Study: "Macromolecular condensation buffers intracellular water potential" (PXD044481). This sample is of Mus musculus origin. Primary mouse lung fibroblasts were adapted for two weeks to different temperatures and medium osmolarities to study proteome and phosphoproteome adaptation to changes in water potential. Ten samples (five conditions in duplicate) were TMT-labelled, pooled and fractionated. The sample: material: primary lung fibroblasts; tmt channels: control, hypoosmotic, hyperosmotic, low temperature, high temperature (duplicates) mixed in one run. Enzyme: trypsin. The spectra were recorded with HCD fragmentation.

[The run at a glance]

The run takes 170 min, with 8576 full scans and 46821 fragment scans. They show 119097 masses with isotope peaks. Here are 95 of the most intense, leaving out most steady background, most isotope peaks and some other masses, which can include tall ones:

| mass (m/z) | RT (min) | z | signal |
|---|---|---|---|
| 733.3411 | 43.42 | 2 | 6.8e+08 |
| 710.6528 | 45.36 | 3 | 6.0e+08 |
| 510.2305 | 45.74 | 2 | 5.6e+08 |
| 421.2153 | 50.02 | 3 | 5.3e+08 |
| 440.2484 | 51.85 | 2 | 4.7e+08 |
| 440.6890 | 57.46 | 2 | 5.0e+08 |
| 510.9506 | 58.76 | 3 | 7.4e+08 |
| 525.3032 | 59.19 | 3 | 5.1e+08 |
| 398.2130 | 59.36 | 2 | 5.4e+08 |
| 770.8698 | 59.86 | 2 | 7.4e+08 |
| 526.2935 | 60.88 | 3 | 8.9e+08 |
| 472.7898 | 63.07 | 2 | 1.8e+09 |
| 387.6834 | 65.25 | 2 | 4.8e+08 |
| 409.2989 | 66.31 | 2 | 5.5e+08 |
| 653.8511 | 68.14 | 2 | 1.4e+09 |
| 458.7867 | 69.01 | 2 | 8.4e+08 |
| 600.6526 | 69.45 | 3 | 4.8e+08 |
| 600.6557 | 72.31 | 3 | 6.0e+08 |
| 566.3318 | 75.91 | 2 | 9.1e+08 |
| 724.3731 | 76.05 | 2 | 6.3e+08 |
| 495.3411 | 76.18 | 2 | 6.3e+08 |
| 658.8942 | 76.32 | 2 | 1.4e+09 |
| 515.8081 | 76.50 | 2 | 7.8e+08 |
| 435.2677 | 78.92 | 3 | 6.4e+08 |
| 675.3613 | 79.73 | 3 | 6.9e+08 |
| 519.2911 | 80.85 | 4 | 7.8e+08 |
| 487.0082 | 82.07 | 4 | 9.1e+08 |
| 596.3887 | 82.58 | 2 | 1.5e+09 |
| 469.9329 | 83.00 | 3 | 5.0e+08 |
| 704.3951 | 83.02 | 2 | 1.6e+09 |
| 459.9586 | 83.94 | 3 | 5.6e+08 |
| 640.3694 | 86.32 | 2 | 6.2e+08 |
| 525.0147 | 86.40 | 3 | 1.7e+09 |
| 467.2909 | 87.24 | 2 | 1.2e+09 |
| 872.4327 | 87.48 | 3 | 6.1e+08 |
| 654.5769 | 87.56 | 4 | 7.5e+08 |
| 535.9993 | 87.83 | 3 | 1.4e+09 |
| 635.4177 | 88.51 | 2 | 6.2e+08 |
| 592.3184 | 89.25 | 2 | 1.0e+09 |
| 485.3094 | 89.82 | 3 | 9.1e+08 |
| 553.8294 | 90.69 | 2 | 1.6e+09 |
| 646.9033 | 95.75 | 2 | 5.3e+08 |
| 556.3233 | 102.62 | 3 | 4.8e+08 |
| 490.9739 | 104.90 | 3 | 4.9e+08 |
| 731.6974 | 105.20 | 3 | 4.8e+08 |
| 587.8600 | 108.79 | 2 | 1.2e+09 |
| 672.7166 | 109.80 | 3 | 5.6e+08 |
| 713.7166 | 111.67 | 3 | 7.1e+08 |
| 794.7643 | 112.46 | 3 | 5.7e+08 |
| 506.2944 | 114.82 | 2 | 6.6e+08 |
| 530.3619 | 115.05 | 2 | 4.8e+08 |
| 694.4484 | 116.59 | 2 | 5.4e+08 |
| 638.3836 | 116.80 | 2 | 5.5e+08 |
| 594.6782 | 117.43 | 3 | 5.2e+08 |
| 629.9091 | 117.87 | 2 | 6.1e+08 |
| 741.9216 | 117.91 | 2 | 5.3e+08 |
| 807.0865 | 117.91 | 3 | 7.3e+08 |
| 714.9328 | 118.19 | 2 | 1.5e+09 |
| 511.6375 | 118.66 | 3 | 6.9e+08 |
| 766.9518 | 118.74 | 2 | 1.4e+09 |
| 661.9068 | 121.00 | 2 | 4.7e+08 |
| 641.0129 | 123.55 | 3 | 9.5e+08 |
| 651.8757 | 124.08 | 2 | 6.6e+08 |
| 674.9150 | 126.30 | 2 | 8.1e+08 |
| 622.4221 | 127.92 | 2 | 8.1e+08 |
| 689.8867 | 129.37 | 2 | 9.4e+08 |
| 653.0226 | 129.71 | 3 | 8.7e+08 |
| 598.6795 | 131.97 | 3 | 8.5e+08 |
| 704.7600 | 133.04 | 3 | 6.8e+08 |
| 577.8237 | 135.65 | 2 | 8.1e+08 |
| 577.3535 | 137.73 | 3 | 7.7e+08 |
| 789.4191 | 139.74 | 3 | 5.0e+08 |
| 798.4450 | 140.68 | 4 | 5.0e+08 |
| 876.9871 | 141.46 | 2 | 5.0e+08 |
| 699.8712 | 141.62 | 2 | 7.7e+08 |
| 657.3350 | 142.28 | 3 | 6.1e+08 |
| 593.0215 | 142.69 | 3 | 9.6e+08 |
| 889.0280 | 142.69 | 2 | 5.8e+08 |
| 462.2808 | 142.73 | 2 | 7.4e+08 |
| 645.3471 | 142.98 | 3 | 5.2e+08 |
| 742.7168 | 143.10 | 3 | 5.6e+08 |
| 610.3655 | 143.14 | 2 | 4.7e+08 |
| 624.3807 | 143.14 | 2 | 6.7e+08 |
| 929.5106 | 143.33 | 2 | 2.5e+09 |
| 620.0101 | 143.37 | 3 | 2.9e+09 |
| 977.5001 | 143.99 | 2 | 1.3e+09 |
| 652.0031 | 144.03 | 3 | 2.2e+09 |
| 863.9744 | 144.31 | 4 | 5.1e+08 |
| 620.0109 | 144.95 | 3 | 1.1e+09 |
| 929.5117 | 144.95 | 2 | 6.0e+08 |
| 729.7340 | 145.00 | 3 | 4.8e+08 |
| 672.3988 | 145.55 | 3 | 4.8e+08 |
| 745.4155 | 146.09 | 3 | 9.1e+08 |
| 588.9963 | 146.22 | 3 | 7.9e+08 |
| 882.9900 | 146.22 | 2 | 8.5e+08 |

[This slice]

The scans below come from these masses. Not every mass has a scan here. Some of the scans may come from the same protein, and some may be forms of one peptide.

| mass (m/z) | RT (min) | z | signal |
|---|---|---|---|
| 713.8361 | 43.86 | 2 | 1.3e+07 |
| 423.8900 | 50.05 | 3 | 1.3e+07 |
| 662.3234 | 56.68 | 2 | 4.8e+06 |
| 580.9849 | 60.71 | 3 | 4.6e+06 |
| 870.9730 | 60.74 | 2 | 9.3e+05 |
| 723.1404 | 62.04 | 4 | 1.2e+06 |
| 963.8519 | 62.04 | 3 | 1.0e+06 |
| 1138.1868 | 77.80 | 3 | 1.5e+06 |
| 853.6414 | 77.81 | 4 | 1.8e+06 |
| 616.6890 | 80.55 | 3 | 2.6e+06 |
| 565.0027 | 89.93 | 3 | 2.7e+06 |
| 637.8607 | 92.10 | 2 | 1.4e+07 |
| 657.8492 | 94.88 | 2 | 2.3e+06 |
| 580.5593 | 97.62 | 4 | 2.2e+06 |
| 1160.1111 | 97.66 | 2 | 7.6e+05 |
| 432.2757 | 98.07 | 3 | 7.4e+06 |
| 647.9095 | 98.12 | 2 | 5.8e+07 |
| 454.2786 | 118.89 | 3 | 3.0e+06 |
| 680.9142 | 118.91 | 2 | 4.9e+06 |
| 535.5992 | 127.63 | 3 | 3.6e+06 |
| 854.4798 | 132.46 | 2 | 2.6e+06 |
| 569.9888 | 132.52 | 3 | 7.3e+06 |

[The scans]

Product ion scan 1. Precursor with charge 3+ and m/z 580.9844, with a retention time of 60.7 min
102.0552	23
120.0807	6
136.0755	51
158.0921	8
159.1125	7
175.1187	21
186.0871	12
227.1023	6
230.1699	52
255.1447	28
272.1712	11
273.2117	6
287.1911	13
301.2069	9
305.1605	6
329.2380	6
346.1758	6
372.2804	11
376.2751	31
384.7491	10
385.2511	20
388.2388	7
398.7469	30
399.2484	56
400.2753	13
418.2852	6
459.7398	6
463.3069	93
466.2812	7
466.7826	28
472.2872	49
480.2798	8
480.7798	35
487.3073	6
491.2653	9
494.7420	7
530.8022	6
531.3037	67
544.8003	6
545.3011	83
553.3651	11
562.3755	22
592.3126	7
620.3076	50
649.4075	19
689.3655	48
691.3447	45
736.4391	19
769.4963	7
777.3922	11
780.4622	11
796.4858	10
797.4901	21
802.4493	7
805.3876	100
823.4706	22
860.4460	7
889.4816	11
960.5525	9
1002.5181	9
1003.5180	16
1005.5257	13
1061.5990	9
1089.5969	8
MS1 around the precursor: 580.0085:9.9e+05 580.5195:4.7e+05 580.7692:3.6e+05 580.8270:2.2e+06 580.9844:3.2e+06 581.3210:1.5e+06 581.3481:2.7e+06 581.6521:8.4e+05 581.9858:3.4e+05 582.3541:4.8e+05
Peak labels:
376.28,y1
463.31,y2
562.38,y3
649.41,y4
736.44,y5
823.47,y6
491.27,b3
620.31,b4
691.34,b5
805.39,b6
592.31,a4
777.39,a6
102.06,immonium E
230.17,whole tag
Candidates:
  (+229.16)-SSSEANISSSVSK(+229.16), near certain
Source protein: CDKN2A-interacting protein (Cdkn2aip, Q8BI72)

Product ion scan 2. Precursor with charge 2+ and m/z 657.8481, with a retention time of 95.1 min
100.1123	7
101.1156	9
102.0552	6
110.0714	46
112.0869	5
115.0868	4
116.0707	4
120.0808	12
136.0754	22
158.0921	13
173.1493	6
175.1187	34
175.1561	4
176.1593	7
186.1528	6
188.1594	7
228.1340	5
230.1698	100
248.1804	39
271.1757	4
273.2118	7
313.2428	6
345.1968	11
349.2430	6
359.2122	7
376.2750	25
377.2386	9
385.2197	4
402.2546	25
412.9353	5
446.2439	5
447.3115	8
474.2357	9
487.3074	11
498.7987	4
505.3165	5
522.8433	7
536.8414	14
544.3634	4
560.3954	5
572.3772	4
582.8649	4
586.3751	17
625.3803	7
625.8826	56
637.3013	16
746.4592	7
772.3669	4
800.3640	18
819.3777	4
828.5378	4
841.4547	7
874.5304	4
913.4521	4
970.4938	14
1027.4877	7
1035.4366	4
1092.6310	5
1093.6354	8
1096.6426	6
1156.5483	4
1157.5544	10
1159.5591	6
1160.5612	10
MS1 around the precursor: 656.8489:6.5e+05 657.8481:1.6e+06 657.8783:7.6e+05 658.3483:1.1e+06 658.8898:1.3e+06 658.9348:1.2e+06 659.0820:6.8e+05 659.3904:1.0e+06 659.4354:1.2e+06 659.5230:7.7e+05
Peak labels:
175.12,y1
841.45,y7
970.49,y8
345.20,b1
474.24,b2
637.30,b3
800.36,b4
913.45,b5
1027.49,b7
158.09,y1-NH3
271.18,y2-NH3
385.22,y4-NH3
446.24,a2
772.37,a4
228.13,internal LGG
102.06,immonium E
112.09,immonium R-NH3
136.08,immonium Y
230.17,whole tag
Candidates:
  (+229.16)-DEYYLGGLR, near certain
Source protein: Peroxisome biogenesis factor 10 (Pex10, B1AUE5)

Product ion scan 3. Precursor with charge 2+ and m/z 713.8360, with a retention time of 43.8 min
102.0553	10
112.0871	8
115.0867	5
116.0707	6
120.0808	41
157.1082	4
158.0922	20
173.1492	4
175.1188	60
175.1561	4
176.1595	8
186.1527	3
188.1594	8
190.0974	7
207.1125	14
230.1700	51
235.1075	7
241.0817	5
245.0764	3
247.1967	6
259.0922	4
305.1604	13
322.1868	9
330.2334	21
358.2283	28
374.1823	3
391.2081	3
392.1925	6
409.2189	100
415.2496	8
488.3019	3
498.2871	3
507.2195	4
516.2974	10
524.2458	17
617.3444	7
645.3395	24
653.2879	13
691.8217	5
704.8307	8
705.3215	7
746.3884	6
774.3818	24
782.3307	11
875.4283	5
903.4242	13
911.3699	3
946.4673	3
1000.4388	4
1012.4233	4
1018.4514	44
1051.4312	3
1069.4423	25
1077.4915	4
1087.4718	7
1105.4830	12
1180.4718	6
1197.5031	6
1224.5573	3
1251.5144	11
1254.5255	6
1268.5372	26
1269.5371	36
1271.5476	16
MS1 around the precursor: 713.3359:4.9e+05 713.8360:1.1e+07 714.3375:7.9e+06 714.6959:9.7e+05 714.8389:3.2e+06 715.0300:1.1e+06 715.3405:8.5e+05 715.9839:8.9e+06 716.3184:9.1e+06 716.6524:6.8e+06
Peak labels:
175.12,y1
322.19,y2
409.22,y3
524.25,y4
653.29,y5
782.33,y6
911.37,y7
1012.42,y8
1069.44,y9
358.23,b1
415.25,b2
516.30,b3
645.34,b4
774.38,b5
903.42,b6
1018.45,b7
1105.48,b8
157.11,y1-H2O
158.09,y1-NH3
305.16,y2-NH3
391.21,y3-H2O
392.19,y3-NH3
507.22,y4-NH3
1051.43,y9-H2O
498.29,b3-H2O
1000.44,b7-H2O
1087.47,b8-H2O
330.23,a1
488.30,a3
617.34,a4
746.39,a5
875.43,a6
1077.49,a8
704.83,parent-H2O++
705.32,parent-NH3++
207.11,internal SF-CO
235.11,internal SF
241.08,internal EE-H2O
245.08,internal ED
259.09,internal EE
102.06,immonium E
112.09,immonium R-NH3
120.08,immonium F
230.17,whole tag
Candidates:
  (+229.16)-QGTEEEDSFR, near certain
Source protein: Protein mono-ADP-ribosyltransferase PARP3 (Parp3, Q3ULW8)

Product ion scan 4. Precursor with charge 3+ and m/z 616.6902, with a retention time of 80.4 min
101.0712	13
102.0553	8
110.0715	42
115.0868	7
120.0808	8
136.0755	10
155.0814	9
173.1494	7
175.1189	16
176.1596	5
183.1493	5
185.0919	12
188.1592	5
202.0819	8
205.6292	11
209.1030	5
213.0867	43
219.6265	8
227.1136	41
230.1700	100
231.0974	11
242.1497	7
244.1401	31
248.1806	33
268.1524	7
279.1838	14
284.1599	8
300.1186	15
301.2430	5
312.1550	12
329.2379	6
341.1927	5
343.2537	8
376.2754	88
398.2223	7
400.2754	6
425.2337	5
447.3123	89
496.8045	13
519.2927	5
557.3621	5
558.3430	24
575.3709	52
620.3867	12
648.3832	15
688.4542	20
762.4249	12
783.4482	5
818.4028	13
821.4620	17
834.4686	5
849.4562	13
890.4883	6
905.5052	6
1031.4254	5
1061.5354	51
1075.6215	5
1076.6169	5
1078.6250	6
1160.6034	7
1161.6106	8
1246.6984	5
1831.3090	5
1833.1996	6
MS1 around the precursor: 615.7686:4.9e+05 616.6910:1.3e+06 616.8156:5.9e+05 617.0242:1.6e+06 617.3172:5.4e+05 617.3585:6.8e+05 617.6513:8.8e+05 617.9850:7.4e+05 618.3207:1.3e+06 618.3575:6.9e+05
Peak labels:
376.28,y1
447.31,y2
575.37,y3
688.45,y4
244.14,b2
341.19,b3
219.63,b4++
268.15,b5++
648.38,b6
762.42,b7
849.46,b8
425.23,b8++
1061.54,b10
1160.60,b11
557.36,y3-H2O
558.34,y3-NH3
227.11,b2-NH3
620.39,a6
821.46,a8
185.09,internal SP
202.08,internal NS
213.09,internal PD
242.15,internal LQ
300.12,internal SPD
312.16,internal PDV
519.29,internal PPPIN
101.07,immonium Q
230.17,whole tag
1161.61,b11 13C
Candidates:
  SRPPPINSPDVLQAK(+229.16), near certain
Source protein: Protein mono-ADP-ribosyltransferase PARP3 (Parp3, Q3ULW8)

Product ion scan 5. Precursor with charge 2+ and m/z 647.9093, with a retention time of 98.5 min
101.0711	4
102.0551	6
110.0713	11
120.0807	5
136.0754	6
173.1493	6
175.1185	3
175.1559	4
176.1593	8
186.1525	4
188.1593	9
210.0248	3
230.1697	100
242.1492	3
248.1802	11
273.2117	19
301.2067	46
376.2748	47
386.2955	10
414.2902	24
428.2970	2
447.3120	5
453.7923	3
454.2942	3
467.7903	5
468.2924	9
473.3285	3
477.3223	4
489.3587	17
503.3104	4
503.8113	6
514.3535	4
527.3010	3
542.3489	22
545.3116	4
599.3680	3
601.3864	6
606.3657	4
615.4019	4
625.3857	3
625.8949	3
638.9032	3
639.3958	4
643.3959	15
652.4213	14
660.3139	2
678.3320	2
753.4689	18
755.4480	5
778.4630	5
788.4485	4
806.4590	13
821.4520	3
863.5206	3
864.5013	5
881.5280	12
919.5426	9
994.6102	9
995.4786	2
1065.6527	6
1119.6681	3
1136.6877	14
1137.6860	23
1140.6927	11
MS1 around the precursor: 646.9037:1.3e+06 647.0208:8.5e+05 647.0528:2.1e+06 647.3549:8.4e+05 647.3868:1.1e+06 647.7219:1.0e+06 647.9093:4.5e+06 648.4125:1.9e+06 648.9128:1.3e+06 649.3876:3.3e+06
Peak labels:
376.27,y1
489.36,y2
652.42,y3
753.47,y4
881.53,y5
994.61,y6
301.21,b1
414.29,b2
542.35,b3
643.40,b4
806.46,b5
919.54,b6
863.52,y5-H2O
864.50,y5-NH3
625.39,b4-H2O
788.45,b5-H2O
273.21,a1
386.30,a2
514.35,a3
615.40,a4
778.46,a5
638.90,parent-H2O++
639.40,parent-NH3++
242.15,internal IQ
101.07,immonium Q
136.08,immonium Y
230.17,whole tag
Candidates:
  (+229.16)-AIQTYLK(+229.16), near certain
Source protein: Protein mono-ADP-ribosyltransferase PARP3 (Parp3, Q3ULW8)

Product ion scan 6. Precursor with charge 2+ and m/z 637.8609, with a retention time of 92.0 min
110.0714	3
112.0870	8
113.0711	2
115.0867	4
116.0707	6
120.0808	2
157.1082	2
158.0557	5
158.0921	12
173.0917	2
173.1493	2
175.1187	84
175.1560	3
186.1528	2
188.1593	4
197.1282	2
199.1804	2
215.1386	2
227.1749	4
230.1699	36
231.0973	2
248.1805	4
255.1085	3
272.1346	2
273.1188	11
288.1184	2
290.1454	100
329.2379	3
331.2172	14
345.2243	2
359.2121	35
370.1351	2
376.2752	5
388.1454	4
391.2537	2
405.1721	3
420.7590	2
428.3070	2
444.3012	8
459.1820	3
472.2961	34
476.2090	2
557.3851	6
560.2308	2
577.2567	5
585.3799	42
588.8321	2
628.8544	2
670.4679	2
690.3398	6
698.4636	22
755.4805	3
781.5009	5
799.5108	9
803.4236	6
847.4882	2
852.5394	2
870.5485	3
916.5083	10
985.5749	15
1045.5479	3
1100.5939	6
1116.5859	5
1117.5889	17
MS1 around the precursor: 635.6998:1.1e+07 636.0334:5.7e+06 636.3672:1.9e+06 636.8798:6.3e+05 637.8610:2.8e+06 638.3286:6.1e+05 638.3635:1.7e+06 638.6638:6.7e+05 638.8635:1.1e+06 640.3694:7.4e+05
Peak labels:
175.12,y1
290.15,y2
405.17,y3
476.21,y4
577.26,y5
690.34,y6
803.42,y7
916.51,y8
359.21,b1
472.30,b2
585.38,b3
698.46,b4
799.51,b5
870.55,b6
985.57,b7
1100.59,b8
157.11,y1-H2O
158.09,y1-NH3
272.13,y2-H2O
273.12,y2-NH3
388.15,y3-NH3
459.18,y4-NH3
560.23,y5-NH3
781.50,b5-H2O
852.54,b6-H2O
331.22,a1
444.30,a2
557.39,a3
670.47,a4
628.85,parent-H2O++
173.09,internal TA
197.13,internal LT-H2O
199.18,internal LL-CO
215.14,internal LT
227.17,internal LL
288.12,internal TAD
112.09,immonium R-NH3
230.17,whole tag
Candidates:
  (+229.16)-Q(+0.98)LLLTADDR, near certain
Source protein: Fructose-bisphosphate aldolase A (Aldoa, P05064)

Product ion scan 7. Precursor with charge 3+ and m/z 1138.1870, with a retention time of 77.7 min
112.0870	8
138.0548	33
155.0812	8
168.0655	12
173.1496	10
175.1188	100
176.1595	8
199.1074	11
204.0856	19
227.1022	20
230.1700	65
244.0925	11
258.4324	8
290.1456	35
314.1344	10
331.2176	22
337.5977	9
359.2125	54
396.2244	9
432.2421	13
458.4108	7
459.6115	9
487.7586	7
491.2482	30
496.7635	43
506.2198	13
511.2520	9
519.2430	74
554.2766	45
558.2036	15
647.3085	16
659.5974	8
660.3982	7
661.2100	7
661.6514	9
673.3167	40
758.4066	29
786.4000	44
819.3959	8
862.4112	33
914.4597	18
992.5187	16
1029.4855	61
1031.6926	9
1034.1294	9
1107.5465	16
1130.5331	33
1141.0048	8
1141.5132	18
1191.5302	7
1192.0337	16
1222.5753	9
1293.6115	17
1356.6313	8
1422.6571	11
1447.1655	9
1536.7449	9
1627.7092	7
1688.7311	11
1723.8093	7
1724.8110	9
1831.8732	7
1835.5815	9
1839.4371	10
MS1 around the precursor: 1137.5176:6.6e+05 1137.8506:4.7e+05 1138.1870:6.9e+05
Peak labels:
175.12,y1
290.15,y2
506.22,y4
432.24,y5++
992.52,y6
496.76,y6++
1107.55,y7
554.28,y7++
1222.58,y8
1293.61,y9
647.31,y9++
1422.66,y10
1723.81,y13
862.41,y13++
1141.00,y18++
1191.53,y19++
359.21,b1
519.24,b2
673.32,b4
786.40,b5
914.46,b6
1029.49,b7
1130.53,b8
1356.63,b10
487.76,y6-H2O++
331.22,a1
491.25,a2
758.41,a5
155.08,internal PG
199.11,internal TP
227.10,internal PE
244.09,internal QD
314.13,internal DTP
396.22,internal PGIQ
511.25,internal PGIQD
558.20,internal PESED
112.09,immonium R-NH3
230.17,whole tag
1141.51,y18++ 13C
1192.03,y19++ 13C
1724.81,y13 13C
Candidates:
  (+229.16)-EC(+57.02)PGIQDTPESEDSTLEADDEK(+229.16)SEDR picked at isotope +2, near certain
Source protein: WD repeat-containing protein 3 (Wdr3, Q8BHB4)

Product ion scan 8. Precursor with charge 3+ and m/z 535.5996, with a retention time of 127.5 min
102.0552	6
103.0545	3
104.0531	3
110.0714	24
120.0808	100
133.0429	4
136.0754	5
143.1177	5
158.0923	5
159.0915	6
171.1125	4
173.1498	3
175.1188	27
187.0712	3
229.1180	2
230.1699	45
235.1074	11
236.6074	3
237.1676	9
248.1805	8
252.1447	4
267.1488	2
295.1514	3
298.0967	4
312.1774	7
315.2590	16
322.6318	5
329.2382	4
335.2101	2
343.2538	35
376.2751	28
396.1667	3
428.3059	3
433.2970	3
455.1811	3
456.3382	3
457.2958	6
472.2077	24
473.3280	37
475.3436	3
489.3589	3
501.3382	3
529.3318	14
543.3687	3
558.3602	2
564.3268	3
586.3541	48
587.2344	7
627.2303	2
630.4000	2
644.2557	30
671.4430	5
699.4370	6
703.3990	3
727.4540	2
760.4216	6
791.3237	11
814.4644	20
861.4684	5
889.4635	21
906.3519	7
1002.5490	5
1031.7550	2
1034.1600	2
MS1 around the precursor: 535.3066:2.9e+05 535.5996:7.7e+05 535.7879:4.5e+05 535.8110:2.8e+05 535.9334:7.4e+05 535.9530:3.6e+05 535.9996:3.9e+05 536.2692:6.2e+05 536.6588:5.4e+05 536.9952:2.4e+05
Peak labels:
175.12,y1
312.18,y2
472.21,y3
236.61,y3++
587.23,y4
644.26,y5
322.63,y5++
791.32,y6
396.17,y6++
906.35,y7
343.25,b1
529.33,b2
586.35,b3
699.44,b4
814.46,b5
158.09,y1-NH3
295.15,y2-NH3
455.18,y3-NH3
627.23,y5-NH3
315.26,a1
501.34,a2
558.36,a3
671.44,a4
143.12,internal GL-CO
171.11,internal GL
229.12,internal LD
298.10,internal C(+57.02)H
110.07,immonium H
120.08,immonium F
133.04,immonium C(cam)
159.09,immonium W
230.17,whole tag
Candidates:
  (+229.16)-IWGLDFGDC(+57.02)HR, near certain
Source protein: WD repeat-containing protein 3 (Wdr3, Q8BHB4)

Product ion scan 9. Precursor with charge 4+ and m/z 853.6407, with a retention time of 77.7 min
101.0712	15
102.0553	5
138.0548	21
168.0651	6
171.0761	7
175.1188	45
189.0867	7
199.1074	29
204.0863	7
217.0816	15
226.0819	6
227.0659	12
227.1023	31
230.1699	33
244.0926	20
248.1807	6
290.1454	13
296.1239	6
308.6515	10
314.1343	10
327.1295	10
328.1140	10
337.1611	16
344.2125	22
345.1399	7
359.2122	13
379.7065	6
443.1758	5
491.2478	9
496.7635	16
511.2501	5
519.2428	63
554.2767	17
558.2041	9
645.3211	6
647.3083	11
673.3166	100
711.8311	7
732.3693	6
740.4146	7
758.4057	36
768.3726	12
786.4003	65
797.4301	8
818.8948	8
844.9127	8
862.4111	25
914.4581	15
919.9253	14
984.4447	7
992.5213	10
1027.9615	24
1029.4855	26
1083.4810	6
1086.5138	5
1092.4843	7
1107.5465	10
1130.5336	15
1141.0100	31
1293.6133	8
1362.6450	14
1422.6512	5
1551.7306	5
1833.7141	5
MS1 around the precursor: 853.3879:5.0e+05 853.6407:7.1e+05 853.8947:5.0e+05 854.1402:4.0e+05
Peak labels:
175.12,y1
290.15,y2
992.52,y6
496.76,y6++
1107.55,y7
554.28,y7++
1293.61,y9
647.31,y9++
1422.65,y10
711.83,y10++
768.37,y11++
818.89,y12++
862.41,y13++
919.93,y14++
984.44,y15++
1027.96,y16++
1092.48,y17++
1141.01,y18++
359.21,b1
519.24,b2
673.32,b4
786.40,b5
914.46,b6
1029.49,b7
1130.53,b8
1083.48,y17-H2O++
491.25,a2
645.32,a4
758.41,a5
171.08,internal ST-H2O
189.09,internal ST
199.11,internal TP
217.08,internal DT
227.10,internal PE
244.09,internal QD
296.12,internal DTP-H2O
314.13,internal DTP
327.13,internal QDT-H2O
345.14,internal QDT
443.18,internal DTPE
511.25,internal PGIQD
558.20,internal PESED
101.07,immonium Q
102.06,immonium E
230.17,whole tag
Candidates:
  (+229.16)-EC(+57.02)PGIQDTPESEDSTLEADDEK(+229.16)SEDR picked at isotope +1, near certain
Source protein: WD repeat-containing protein 3 (Wdr3, Q8BHB4)

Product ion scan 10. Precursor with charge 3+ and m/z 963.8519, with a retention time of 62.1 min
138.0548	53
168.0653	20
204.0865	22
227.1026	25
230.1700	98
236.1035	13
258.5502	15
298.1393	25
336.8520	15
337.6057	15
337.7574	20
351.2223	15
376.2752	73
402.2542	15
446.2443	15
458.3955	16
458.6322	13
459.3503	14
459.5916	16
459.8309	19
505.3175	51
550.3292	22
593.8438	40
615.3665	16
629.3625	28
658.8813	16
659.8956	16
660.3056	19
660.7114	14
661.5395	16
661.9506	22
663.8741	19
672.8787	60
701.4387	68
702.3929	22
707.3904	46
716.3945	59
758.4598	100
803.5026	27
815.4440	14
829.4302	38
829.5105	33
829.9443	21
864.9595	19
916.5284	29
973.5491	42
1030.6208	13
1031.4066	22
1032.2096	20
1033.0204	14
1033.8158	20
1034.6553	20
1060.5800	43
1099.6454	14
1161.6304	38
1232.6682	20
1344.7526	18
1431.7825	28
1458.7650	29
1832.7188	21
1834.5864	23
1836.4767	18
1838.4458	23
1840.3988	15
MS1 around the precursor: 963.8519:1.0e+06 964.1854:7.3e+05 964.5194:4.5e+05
Peak labels:
376.28,y1
505.32,y2
701.44,y4
351.22,y4++
758.46,y5
916.53,y7
973.55,y8
1060.58,y9
1161.63,y10
1232.67,y11
1458.77,y13
446.24,b2
803.50,b3
402.25,b3++
1099.65,b6
550.33,b6++
593.84,b7++
629.36,b8++
1344.75,b9
672.88,b9++
1431.78,b10
716.39,b10++
864.96,b13++
663.87,b9-H2O++
707.39,b10-H2O++
227.10,internal PE
298.14,internal PEA
230.17,whole tag
Candidates:
  (+229.16)-SEK(+229.16)PAQSASSPEATSGSAGPVEK(+229.16), near certain
Source protein: Histone-lysine N-methyltransferase NSD3 (Nsd3, Q6P2L6)

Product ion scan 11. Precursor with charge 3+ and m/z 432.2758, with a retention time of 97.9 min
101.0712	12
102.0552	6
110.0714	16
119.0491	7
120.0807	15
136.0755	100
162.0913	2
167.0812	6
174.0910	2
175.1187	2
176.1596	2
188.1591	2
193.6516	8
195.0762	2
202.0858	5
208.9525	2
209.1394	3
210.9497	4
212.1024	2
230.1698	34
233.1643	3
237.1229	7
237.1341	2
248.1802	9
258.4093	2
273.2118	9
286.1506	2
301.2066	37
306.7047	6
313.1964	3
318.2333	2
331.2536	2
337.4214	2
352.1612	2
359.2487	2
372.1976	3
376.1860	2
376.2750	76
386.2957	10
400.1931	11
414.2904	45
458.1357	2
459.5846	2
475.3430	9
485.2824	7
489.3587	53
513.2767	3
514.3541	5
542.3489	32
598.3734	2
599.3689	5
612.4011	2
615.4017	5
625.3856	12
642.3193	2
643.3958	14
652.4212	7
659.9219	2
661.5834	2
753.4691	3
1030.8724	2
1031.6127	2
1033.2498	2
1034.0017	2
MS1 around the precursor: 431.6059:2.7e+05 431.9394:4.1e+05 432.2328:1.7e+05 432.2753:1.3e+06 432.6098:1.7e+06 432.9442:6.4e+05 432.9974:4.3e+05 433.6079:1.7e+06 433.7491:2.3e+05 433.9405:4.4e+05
Same neutral mass as scan 5, in a different charge state. The peaks in common include scan 5's b1, b2, b3, b4, y1, y2, y3 and y4.
Peak labels:
376.28,y1
489.36,y2
652.42,y3
753.47,y4
301.21,b1
414.29,b2
542.35,b3
643.40,b4
359.25,y1-NH3
625.39,b4-H2O
273.21,a1
386.30,a2
514.35,a3
615.40,a4
101.07,immonium Q
136.08,immonium Y
230.17,whole tag
Candidates:
  (+229.16)-AIQTYLK(+229.16), near certain
Source protein: Protein mono-ADP-ribosyltransferase PARP3 (Parp3, Q3ULW8)

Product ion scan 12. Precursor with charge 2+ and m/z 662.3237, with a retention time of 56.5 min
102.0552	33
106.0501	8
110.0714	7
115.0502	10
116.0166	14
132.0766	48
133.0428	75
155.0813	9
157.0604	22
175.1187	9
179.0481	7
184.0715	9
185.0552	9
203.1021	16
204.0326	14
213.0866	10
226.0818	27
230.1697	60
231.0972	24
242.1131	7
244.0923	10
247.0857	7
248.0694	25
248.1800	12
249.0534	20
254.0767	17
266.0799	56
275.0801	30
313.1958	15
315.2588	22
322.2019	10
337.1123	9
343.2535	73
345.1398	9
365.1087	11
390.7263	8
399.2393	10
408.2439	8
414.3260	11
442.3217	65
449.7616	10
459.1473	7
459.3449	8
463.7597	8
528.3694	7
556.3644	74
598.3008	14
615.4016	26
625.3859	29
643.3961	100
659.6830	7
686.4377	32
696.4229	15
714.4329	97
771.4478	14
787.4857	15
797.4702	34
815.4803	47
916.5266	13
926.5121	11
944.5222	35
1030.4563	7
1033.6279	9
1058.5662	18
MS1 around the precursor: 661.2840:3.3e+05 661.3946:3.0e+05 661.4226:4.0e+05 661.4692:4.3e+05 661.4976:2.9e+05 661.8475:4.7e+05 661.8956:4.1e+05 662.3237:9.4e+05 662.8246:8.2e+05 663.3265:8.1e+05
Peak labels:
106.05,y1
266.08,y2
343.25,b1
442.32,b2
556.36,b3
643.40,b4
714.43,b5
815.48,b6
944.52,b7
1058.57,b8
248.07,y2-H2O
625.39,b4-H2O
696.42,b5-H2O
797.47,b6-H2O
926.51,b7-H2O
315.26,a1
414.33,a2
528.37,a3
615.40,a4
686.44,a5
787.49,a6
916.53,a7
203.10,internal TE-CO
213.09,internal TE-H2O
226.08,internal EN-H2O
231.10,internal TE
244.09,internal EN
247.09,internal NC(+57.02)-CO
275.08,internal NC(+57.02)
345.14,internal TEN
102.06,immonium E
133.04,immonium C(cam)
230.17,whole tag
Candidates:
  (+229.16)-LVNSATENC(+57.02)S, near certain
Source protein: Deubiquitinase OTUD6B (Otud6b, Q8K2H2)

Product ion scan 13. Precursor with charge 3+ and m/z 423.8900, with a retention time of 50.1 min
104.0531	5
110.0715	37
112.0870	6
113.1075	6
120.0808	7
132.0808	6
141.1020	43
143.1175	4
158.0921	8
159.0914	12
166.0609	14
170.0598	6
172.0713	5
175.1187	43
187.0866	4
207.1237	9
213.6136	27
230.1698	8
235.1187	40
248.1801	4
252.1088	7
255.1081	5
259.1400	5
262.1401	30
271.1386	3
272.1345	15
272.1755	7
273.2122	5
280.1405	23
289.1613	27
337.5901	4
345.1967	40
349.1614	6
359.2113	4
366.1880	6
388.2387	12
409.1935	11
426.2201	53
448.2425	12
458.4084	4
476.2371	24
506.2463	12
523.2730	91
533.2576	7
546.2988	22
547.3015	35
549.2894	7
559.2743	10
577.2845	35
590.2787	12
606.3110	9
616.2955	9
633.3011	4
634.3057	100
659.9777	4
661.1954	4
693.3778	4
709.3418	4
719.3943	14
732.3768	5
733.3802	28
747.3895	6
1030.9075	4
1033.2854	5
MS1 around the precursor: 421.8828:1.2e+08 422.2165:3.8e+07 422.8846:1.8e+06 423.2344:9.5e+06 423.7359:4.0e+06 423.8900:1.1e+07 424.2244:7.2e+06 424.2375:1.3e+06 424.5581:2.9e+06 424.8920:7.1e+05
Peak labels:
175.12,y1
289.16,y2
426.22,y3
213.61,y3++
523.27,y4
262.14,y4++
693.38,y6
345.20,b1
476.24,b2
577.28,b3
634.31,b4
747.39,b5
158.09,y1-NH3
272.13,y2-NH3
409.19,y3-NH3
506.25,y4-NH3
559.27,b3-H2O
616.30,b4-H2O
448.24,a2
549.29,a3
606.31,a4
719.39,a5
207.12,internal PH-CO
235.12,internal PH
252.11,internal HN
349.16,internal PHN
104.05,immonium M
110.07,immonium H
112.09,immonium R-NH3
230.17,whole tag
Candidates:
  (+229.16)-DMTGLPHNR, near certain
Source protein: Arf-GAP domain and FG repeat-containing protein 1 (Agfg1, Q8K2K6)

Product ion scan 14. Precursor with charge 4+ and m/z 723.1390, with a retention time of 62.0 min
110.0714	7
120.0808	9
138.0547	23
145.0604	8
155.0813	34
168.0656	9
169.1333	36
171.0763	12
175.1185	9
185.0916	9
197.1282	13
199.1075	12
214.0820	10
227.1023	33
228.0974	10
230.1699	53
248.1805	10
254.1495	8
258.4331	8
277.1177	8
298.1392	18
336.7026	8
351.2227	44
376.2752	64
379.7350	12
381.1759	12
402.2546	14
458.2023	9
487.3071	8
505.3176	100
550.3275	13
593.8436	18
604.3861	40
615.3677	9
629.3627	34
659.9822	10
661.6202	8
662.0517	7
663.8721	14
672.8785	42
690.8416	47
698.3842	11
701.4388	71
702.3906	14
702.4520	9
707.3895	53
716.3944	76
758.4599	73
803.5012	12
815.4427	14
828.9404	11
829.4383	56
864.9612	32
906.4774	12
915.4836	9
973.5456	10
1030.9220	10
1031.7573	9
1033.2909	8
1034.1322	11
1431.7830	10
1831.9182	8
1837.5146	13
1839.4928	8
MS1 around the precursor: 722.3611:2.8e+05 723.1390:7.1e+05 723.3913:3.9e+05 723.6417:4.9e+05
The same neutral mass as scan 10, at another charge and at about the same time. Recurring here: that scan's b10++, b13++, y1, y2, y4, y4++, y5 and y8.
Peak labels:
376.28,y1
505.32,y2
604.39,y3
701.44,y4
351.22,y4++
758.46,y5
379.74,y5++
973.55,y8
815.44,y21+++
803.50,b3
402.25,b3++
550.33,b6++
593.84,b7++
629.36,b8++
672.88,b9++
1431.78,b10
716.39,b10++
829.44,b12++
864.96,b13++
915.48,b14++
487.31,y2-H2O
663.87,b9-H2O++
707.39,b10-H2O++
906.48,b14-H2O++
145.06,internal SG
155.08,internal GP
169.13,internal PV-CO
185.09,internal SP
197.13,internal PV
199.11,internal PE-CO
227.10,internal PE
254.15,internal GPV
298.14,internal PEA
230.17,whole tag
Candidates:
  (+229.16)-SEK(+229.16)PAQSASSPEATSGSAGPVEK(+229.16), near certain
Source protein: Histone-lysine N-methyltransferase NSD3 (Nsd3, Q6P2L6)

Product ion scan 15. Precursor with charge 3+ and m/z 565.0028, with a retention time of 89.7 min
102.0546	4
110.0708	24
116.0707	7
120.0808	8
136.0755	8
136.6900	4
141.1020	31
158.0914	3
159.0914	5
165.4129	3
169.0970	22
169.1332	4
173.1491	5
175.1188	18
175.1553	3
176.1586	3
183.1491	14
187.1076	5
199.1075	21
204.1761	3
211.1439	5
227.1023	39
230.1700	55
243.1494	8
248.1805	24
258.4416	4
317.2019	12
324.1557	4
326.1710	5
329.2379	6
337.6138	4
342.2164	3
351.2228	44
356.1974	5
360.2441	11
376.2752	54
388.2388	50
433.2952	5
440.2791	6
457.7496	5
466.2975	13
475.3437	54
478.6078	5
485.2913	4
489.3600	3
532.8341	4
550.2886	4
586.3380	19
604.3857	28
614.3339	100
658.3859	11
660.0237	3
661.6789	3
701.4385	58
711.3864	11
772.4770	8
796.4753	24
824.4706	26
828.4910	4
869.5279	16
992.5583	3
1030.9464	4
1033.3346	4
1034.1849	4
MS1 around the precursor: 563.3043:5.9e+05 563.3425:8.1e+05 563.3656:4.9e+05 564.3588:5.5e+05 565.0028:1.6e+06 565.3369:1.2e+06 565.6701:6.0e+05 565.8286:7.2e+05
Peak labels:
376.28,y1
475.34,y2
604.39,y3
701.44,y4
351.22,y4++
772.48,y5
869.53,y6
317.20,b1
388.24,b2
485.29,b3
614.33,b4
711.39,b5
824.47,b6
992.56,b8
342.22,y4-H2O++
360.24,a2
586.34,a4
796.48,a6
141.10,internal AP-CO
169.10,internal AP
183.15,internal PL-CO
199.11,internal PE-CO
211.14,internal PL
227.10,internal PE
324.16,internal PEP
326.17,internal PEV
102.05,immonium E
230.17,whole tag
Candidates:
  (+229.16)-SAPEPLPAPEVK(+229.16), near certain
Source protein: AT-rich interactive domain-containing protein 5B (Arid5b, Q8BM75)

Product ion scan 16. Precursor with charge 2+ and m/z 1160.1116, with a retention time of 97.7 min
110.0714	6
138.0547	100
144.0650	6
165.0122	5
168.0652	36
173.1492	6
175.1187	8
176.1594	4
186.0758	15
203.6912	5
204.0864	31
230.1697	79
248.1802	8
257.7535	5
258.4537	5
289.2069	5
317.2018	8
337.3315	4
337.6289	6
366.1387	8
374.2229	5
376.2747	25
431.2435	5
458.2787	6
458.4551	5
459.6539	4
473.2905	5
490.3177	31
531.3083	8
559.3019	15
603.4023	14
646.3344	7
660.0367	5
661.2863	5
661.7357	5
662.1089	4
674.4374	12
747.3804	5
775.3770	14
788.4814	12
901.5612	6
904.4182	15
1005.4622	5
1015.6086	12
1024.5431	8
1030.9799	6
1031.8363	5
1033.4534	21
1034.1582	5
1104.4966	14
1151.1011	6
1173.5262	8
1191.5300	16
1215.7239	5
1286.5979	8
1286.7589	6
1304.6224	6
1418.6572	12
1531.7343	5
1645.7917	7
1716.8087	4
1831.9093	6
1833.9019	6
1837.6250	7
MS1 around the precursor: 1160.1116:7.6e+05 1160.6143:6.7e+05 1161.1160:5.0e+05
Peak labels:
376.27,y1
490.32,y2
603.40,y3
674.44,y4
788.48,y5
901.56,y6
1015.61,y7
1215.72,y9
1286.76,y10
317.20,b1
374.22,b2
431.24,b3
559.30,b4
646.33,b5
775.38,b6
904.42,b7
1033.45,b8
1104.50,b9
1191.53,b10
1304.62,b11
1418.66,b12
1531.73,b13
1645.79,b14
1716.81,b15
473.29,y2-NH3
1173.53,b10-H2O
1286.60,b11-H2O
289.21,a1
531.31,a4
747.38,a6
1005.46,a8
1151.10,parent-H2O++
230.17,whole tag
Candidates:
  (+229.16)-SGGQSEEEASINLNAINK(+229.16), near certain
Source protein: Fructose-bisphosphate aldolase A (Aldoa, P05064)

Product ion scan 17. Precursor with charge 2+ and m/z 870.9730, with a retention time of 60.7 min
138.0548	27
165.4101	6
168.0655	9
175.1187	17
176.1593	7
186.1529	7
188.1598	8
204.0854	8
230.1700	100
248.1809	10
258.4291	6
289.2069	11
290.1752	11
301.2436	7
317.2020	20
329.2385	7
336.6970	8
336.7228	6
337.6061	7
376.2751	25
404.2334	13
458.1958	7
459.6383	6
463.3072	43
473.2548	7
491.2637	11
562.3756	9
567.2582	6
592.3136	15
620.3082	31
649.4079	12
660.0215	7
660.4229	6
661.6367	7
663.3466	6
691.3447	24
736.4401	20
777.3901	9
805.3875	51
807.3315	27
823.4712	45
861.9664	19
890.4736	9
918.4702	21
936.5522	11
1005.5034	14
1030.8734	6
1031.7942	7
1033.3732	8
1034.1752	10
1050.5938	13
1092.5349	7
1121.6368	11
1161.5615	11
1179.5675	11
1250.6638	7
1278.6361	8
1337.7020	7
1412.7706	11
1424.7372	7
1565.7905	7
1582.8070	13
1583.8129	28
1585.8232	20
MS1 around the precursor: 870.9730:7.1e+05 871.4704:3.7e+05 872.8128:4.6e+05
The same neutral mass as scan 1, in a different charge state and at about the same time. Shared peaks include scan 1's b5, b6, y1, y2, y3, y4, y5 and y6.
Peak labels:
376.28,y1
463.31,y2
562.38,y3
649.41,y4
736.44,y5
823.47,y6
936.55,y7
1050.59,y8
1121.64,y9
1337.70,y11
1424.74,y12
317.20,b1
404.23,b2
491.26,b3
620.31,b4
691.34,b5
805.39,b6
918.47,b7
1005.50,b8
1092.53,b9
1179.57,b10
1278.64,b11
473.25,b3-H2O
1161.56,b10-H2O
289.21,a1
592.31,a4
663.35,a5
777.39,a6
890.47,a7
861.97,parent-H2O++
230.17,whole tag
Candidates:
  (+229.16)-SSSEANISSSVSK(+229.16), near certain
Source protein: CDKN2A-interacting protein (Cdkn2aip, Q8BI72)

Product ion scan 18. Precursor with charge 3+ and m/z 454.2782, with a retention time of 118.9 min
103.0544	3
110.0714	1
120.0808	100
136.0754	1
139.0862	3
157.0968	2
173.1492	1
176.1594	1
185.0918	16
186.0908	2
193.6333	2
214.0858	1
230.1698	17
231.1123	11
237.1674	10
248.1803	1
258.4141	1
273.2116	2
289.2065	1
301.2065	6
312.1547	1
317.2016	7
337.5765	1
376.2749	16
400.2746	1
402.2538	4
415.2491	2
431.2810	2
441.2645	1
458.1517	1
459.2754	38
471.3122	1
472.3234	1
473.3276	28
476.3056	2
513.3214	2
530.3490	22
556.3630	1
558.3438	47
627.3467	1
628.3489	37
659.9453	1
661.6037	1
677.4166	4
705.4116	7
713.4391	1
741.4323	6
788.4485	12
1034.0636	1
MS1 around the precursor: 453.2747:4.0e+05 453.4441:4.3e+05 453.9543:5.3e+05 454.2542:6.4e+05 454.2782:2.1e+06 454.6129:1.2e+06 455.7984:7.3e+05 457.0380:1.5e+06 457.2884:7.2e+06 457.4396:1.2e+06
Peak labels:
376.27,y1
473.33,y2
237.17,y2++
317.20,b1
513.32,b3
628.35,b4
741.43,b5
289.21,a1
713.44,a5
312.15,internal PVD
120.08,immonium F
230.17,whole tag
Candidates:
  (+229.16)-SPVDLFPK(+229.16), near certain
Source protein: tRNA methyltransferase 10 homolog C (Trmt10c, Q3UFY8)

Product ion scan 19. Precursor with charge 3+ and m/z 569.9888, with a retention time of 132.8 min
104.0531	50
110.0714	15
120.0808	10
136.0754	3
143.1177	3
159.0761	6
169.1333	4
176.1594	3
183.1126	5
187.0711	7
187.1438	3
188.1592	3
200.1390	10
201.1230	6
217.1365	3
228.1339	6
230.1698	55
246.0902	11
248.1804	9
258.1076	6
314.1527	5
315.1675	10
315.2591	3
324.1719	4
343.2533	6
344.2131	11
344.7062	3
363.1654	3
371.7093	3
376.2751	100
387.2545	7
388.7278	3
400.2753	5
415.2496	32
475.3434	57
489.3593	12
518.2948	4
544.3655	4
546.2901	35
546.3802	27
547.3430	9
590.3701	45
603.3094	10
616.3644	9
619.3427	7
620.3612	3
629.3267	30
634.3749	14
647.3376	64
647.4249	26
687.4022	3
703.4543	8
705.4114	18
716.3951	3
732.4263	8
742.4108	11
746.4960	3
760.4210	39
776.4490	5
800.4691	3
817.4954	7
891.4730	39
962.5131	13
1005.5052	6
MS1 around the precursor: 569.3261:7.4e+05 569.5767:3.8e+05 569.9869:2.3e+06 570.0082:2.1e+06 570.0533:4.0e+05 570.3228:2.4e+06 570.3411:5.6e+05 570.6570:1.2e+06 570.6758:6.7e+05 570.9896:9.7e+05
Peak labels:
376.28,y1
475.34,y2
590.37,y3
703.45,y4
817.50,y5
344.21,b1
415.25,b2
546.29,b3
647.34,b4
760.42,b5
1005.51,b7
800.47,y5-NH3
629.33,b4-H2O
742.41,b5-H2O
387.25,a2
518.29,a3
619.34,a4
732.43,a5
200.14,internal NL-CO
228.13,internal NL
246.09,internal MN
104.05,immonium M
230.17,whole tag
Candidates:
  (+229.16)-NAMTLMNLDVK(+229.16), near certain
Source protein: Protein mono-ADP-ribosyltransferase PARP3 (Parp3, Q3ULW8)

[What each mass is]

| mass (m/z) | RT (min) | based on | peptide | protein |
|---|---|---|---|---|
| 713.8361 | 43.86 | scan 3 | (+229.16)-QGTEEEDSFR | Parp3 |
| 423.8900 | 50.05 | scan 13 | (+229.16)-DMTGLPHNR | Agfg1 |
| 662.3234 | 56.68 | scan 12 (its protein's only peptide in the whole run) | (+229.16)-LVNSATENC(+57.02)S | Otud6b (rests on one peptide) |
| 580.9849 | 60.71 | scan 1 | (+229.16)-SSSEANISSSVSK(+229.16) | Cdkn2aip |
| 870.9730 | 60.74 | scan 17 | (+229.16)-SSSEANISSSVSK(+229.16) | Cdkn2aip |
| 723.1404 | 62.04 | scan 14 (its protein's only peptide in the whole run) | (+229.16)-SEK(+229.16)PAQSASSPEATSGSAGPVEK(+229.16) | Nsd3 (rests on one peptide) |
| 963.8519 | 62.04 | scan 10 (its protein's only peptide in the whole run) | (+229.16)-SEK(+229.16)PAQSASSPEATSGSAGPVEK(+229.16) | Nsd3 (rests on one peptide) |
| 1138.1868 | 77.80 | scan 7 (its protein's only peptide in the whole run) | (+229.16)-EC(+57.02)PGIQDTPESEDSTLEADDEK(+229.16)SEDR picked at isotope +2 | Wdr3 (rests on one peptide) |
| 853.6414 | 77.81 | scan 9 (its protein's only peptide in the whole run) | (+229.16)-EC(+57.02)PGIQDTPESEDSTLEADDEK(+229.16)SEDR picked at isotope +1 | Wdr3 (rests on one peptide) |
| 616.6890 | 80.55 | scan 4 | SRPPPINSPDVLQAK(+229.16) | Parp3 |
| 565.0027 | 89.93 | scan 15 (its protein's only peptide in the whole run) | (+229.16)-SAPEPLPAPEVK(+229.16) | Arid5b (rests on one peptide) |
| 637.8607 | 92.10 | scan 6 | (+229.16)-Q(+0.98)LLLTADDR | Aldoa |
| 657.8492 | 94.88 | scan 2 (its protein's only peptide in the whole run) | (+229.16)-DEYYLGGLR | Pex10 (rests on one peptide) |
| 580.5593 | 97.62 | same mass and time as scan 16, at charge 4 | (+229.16)-SGGQSEEEASINLNAINK(+229.16) | Aldoa |
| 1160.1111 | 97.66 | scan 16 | (+229.16)-SGGQSEEEASINLNAINK(+229.16) | Aldoa |
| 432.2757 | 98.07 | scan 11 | (+229.16)-AIQTYLK(+229.16) | Parp3 |
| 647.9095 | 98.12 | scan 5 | (+229.16)-AIQTYLK(+229.16) | Parp3 |
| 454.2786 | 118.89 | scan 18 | (+229.16)-SPVDLFPK(+229.16) | Trmt10c |
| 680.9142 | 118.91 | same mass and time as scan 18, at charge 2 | (+229.16)-SPVDLFPK(+229.16) | Trmt10c |
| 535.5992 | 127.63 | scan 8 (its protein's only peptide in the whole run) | (+229.16)-IWGLDFGDC(+57.02)HR | Wdr3 (rests on one peptide) |
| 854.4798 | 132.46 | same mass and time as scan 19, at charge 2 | (+229.16)-NAMTLMNLDVK(+229.16) | Parp3 |
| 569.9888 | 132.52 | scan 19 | (+229.16)-NAMTLMNLDVK(+229.16) | Parp3 |

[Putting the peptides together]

- Scans 3, 4, 5, 11 and 19: 4 peptides of Protein mono-ADP-ribosyltransferase PARP3 (Parp3, Q3ULW8). These scans cover residues 19-28, 203-213, 267-281 and 338-344 of its 533 residues.
- Scans 6 and 16: 2 peptides of Fructose-bisphosphate aldolase A (Aldoa, P05064). These scans cover residues 61-69 and 272-289 of its 364 residues.
- Scans 7, 8 and 9: 2 peptides of WD repeat-containing protein 3 (Wdr3, Q8BHB4). These scans cover residues 239-264 and 616-626 of its 942 residues.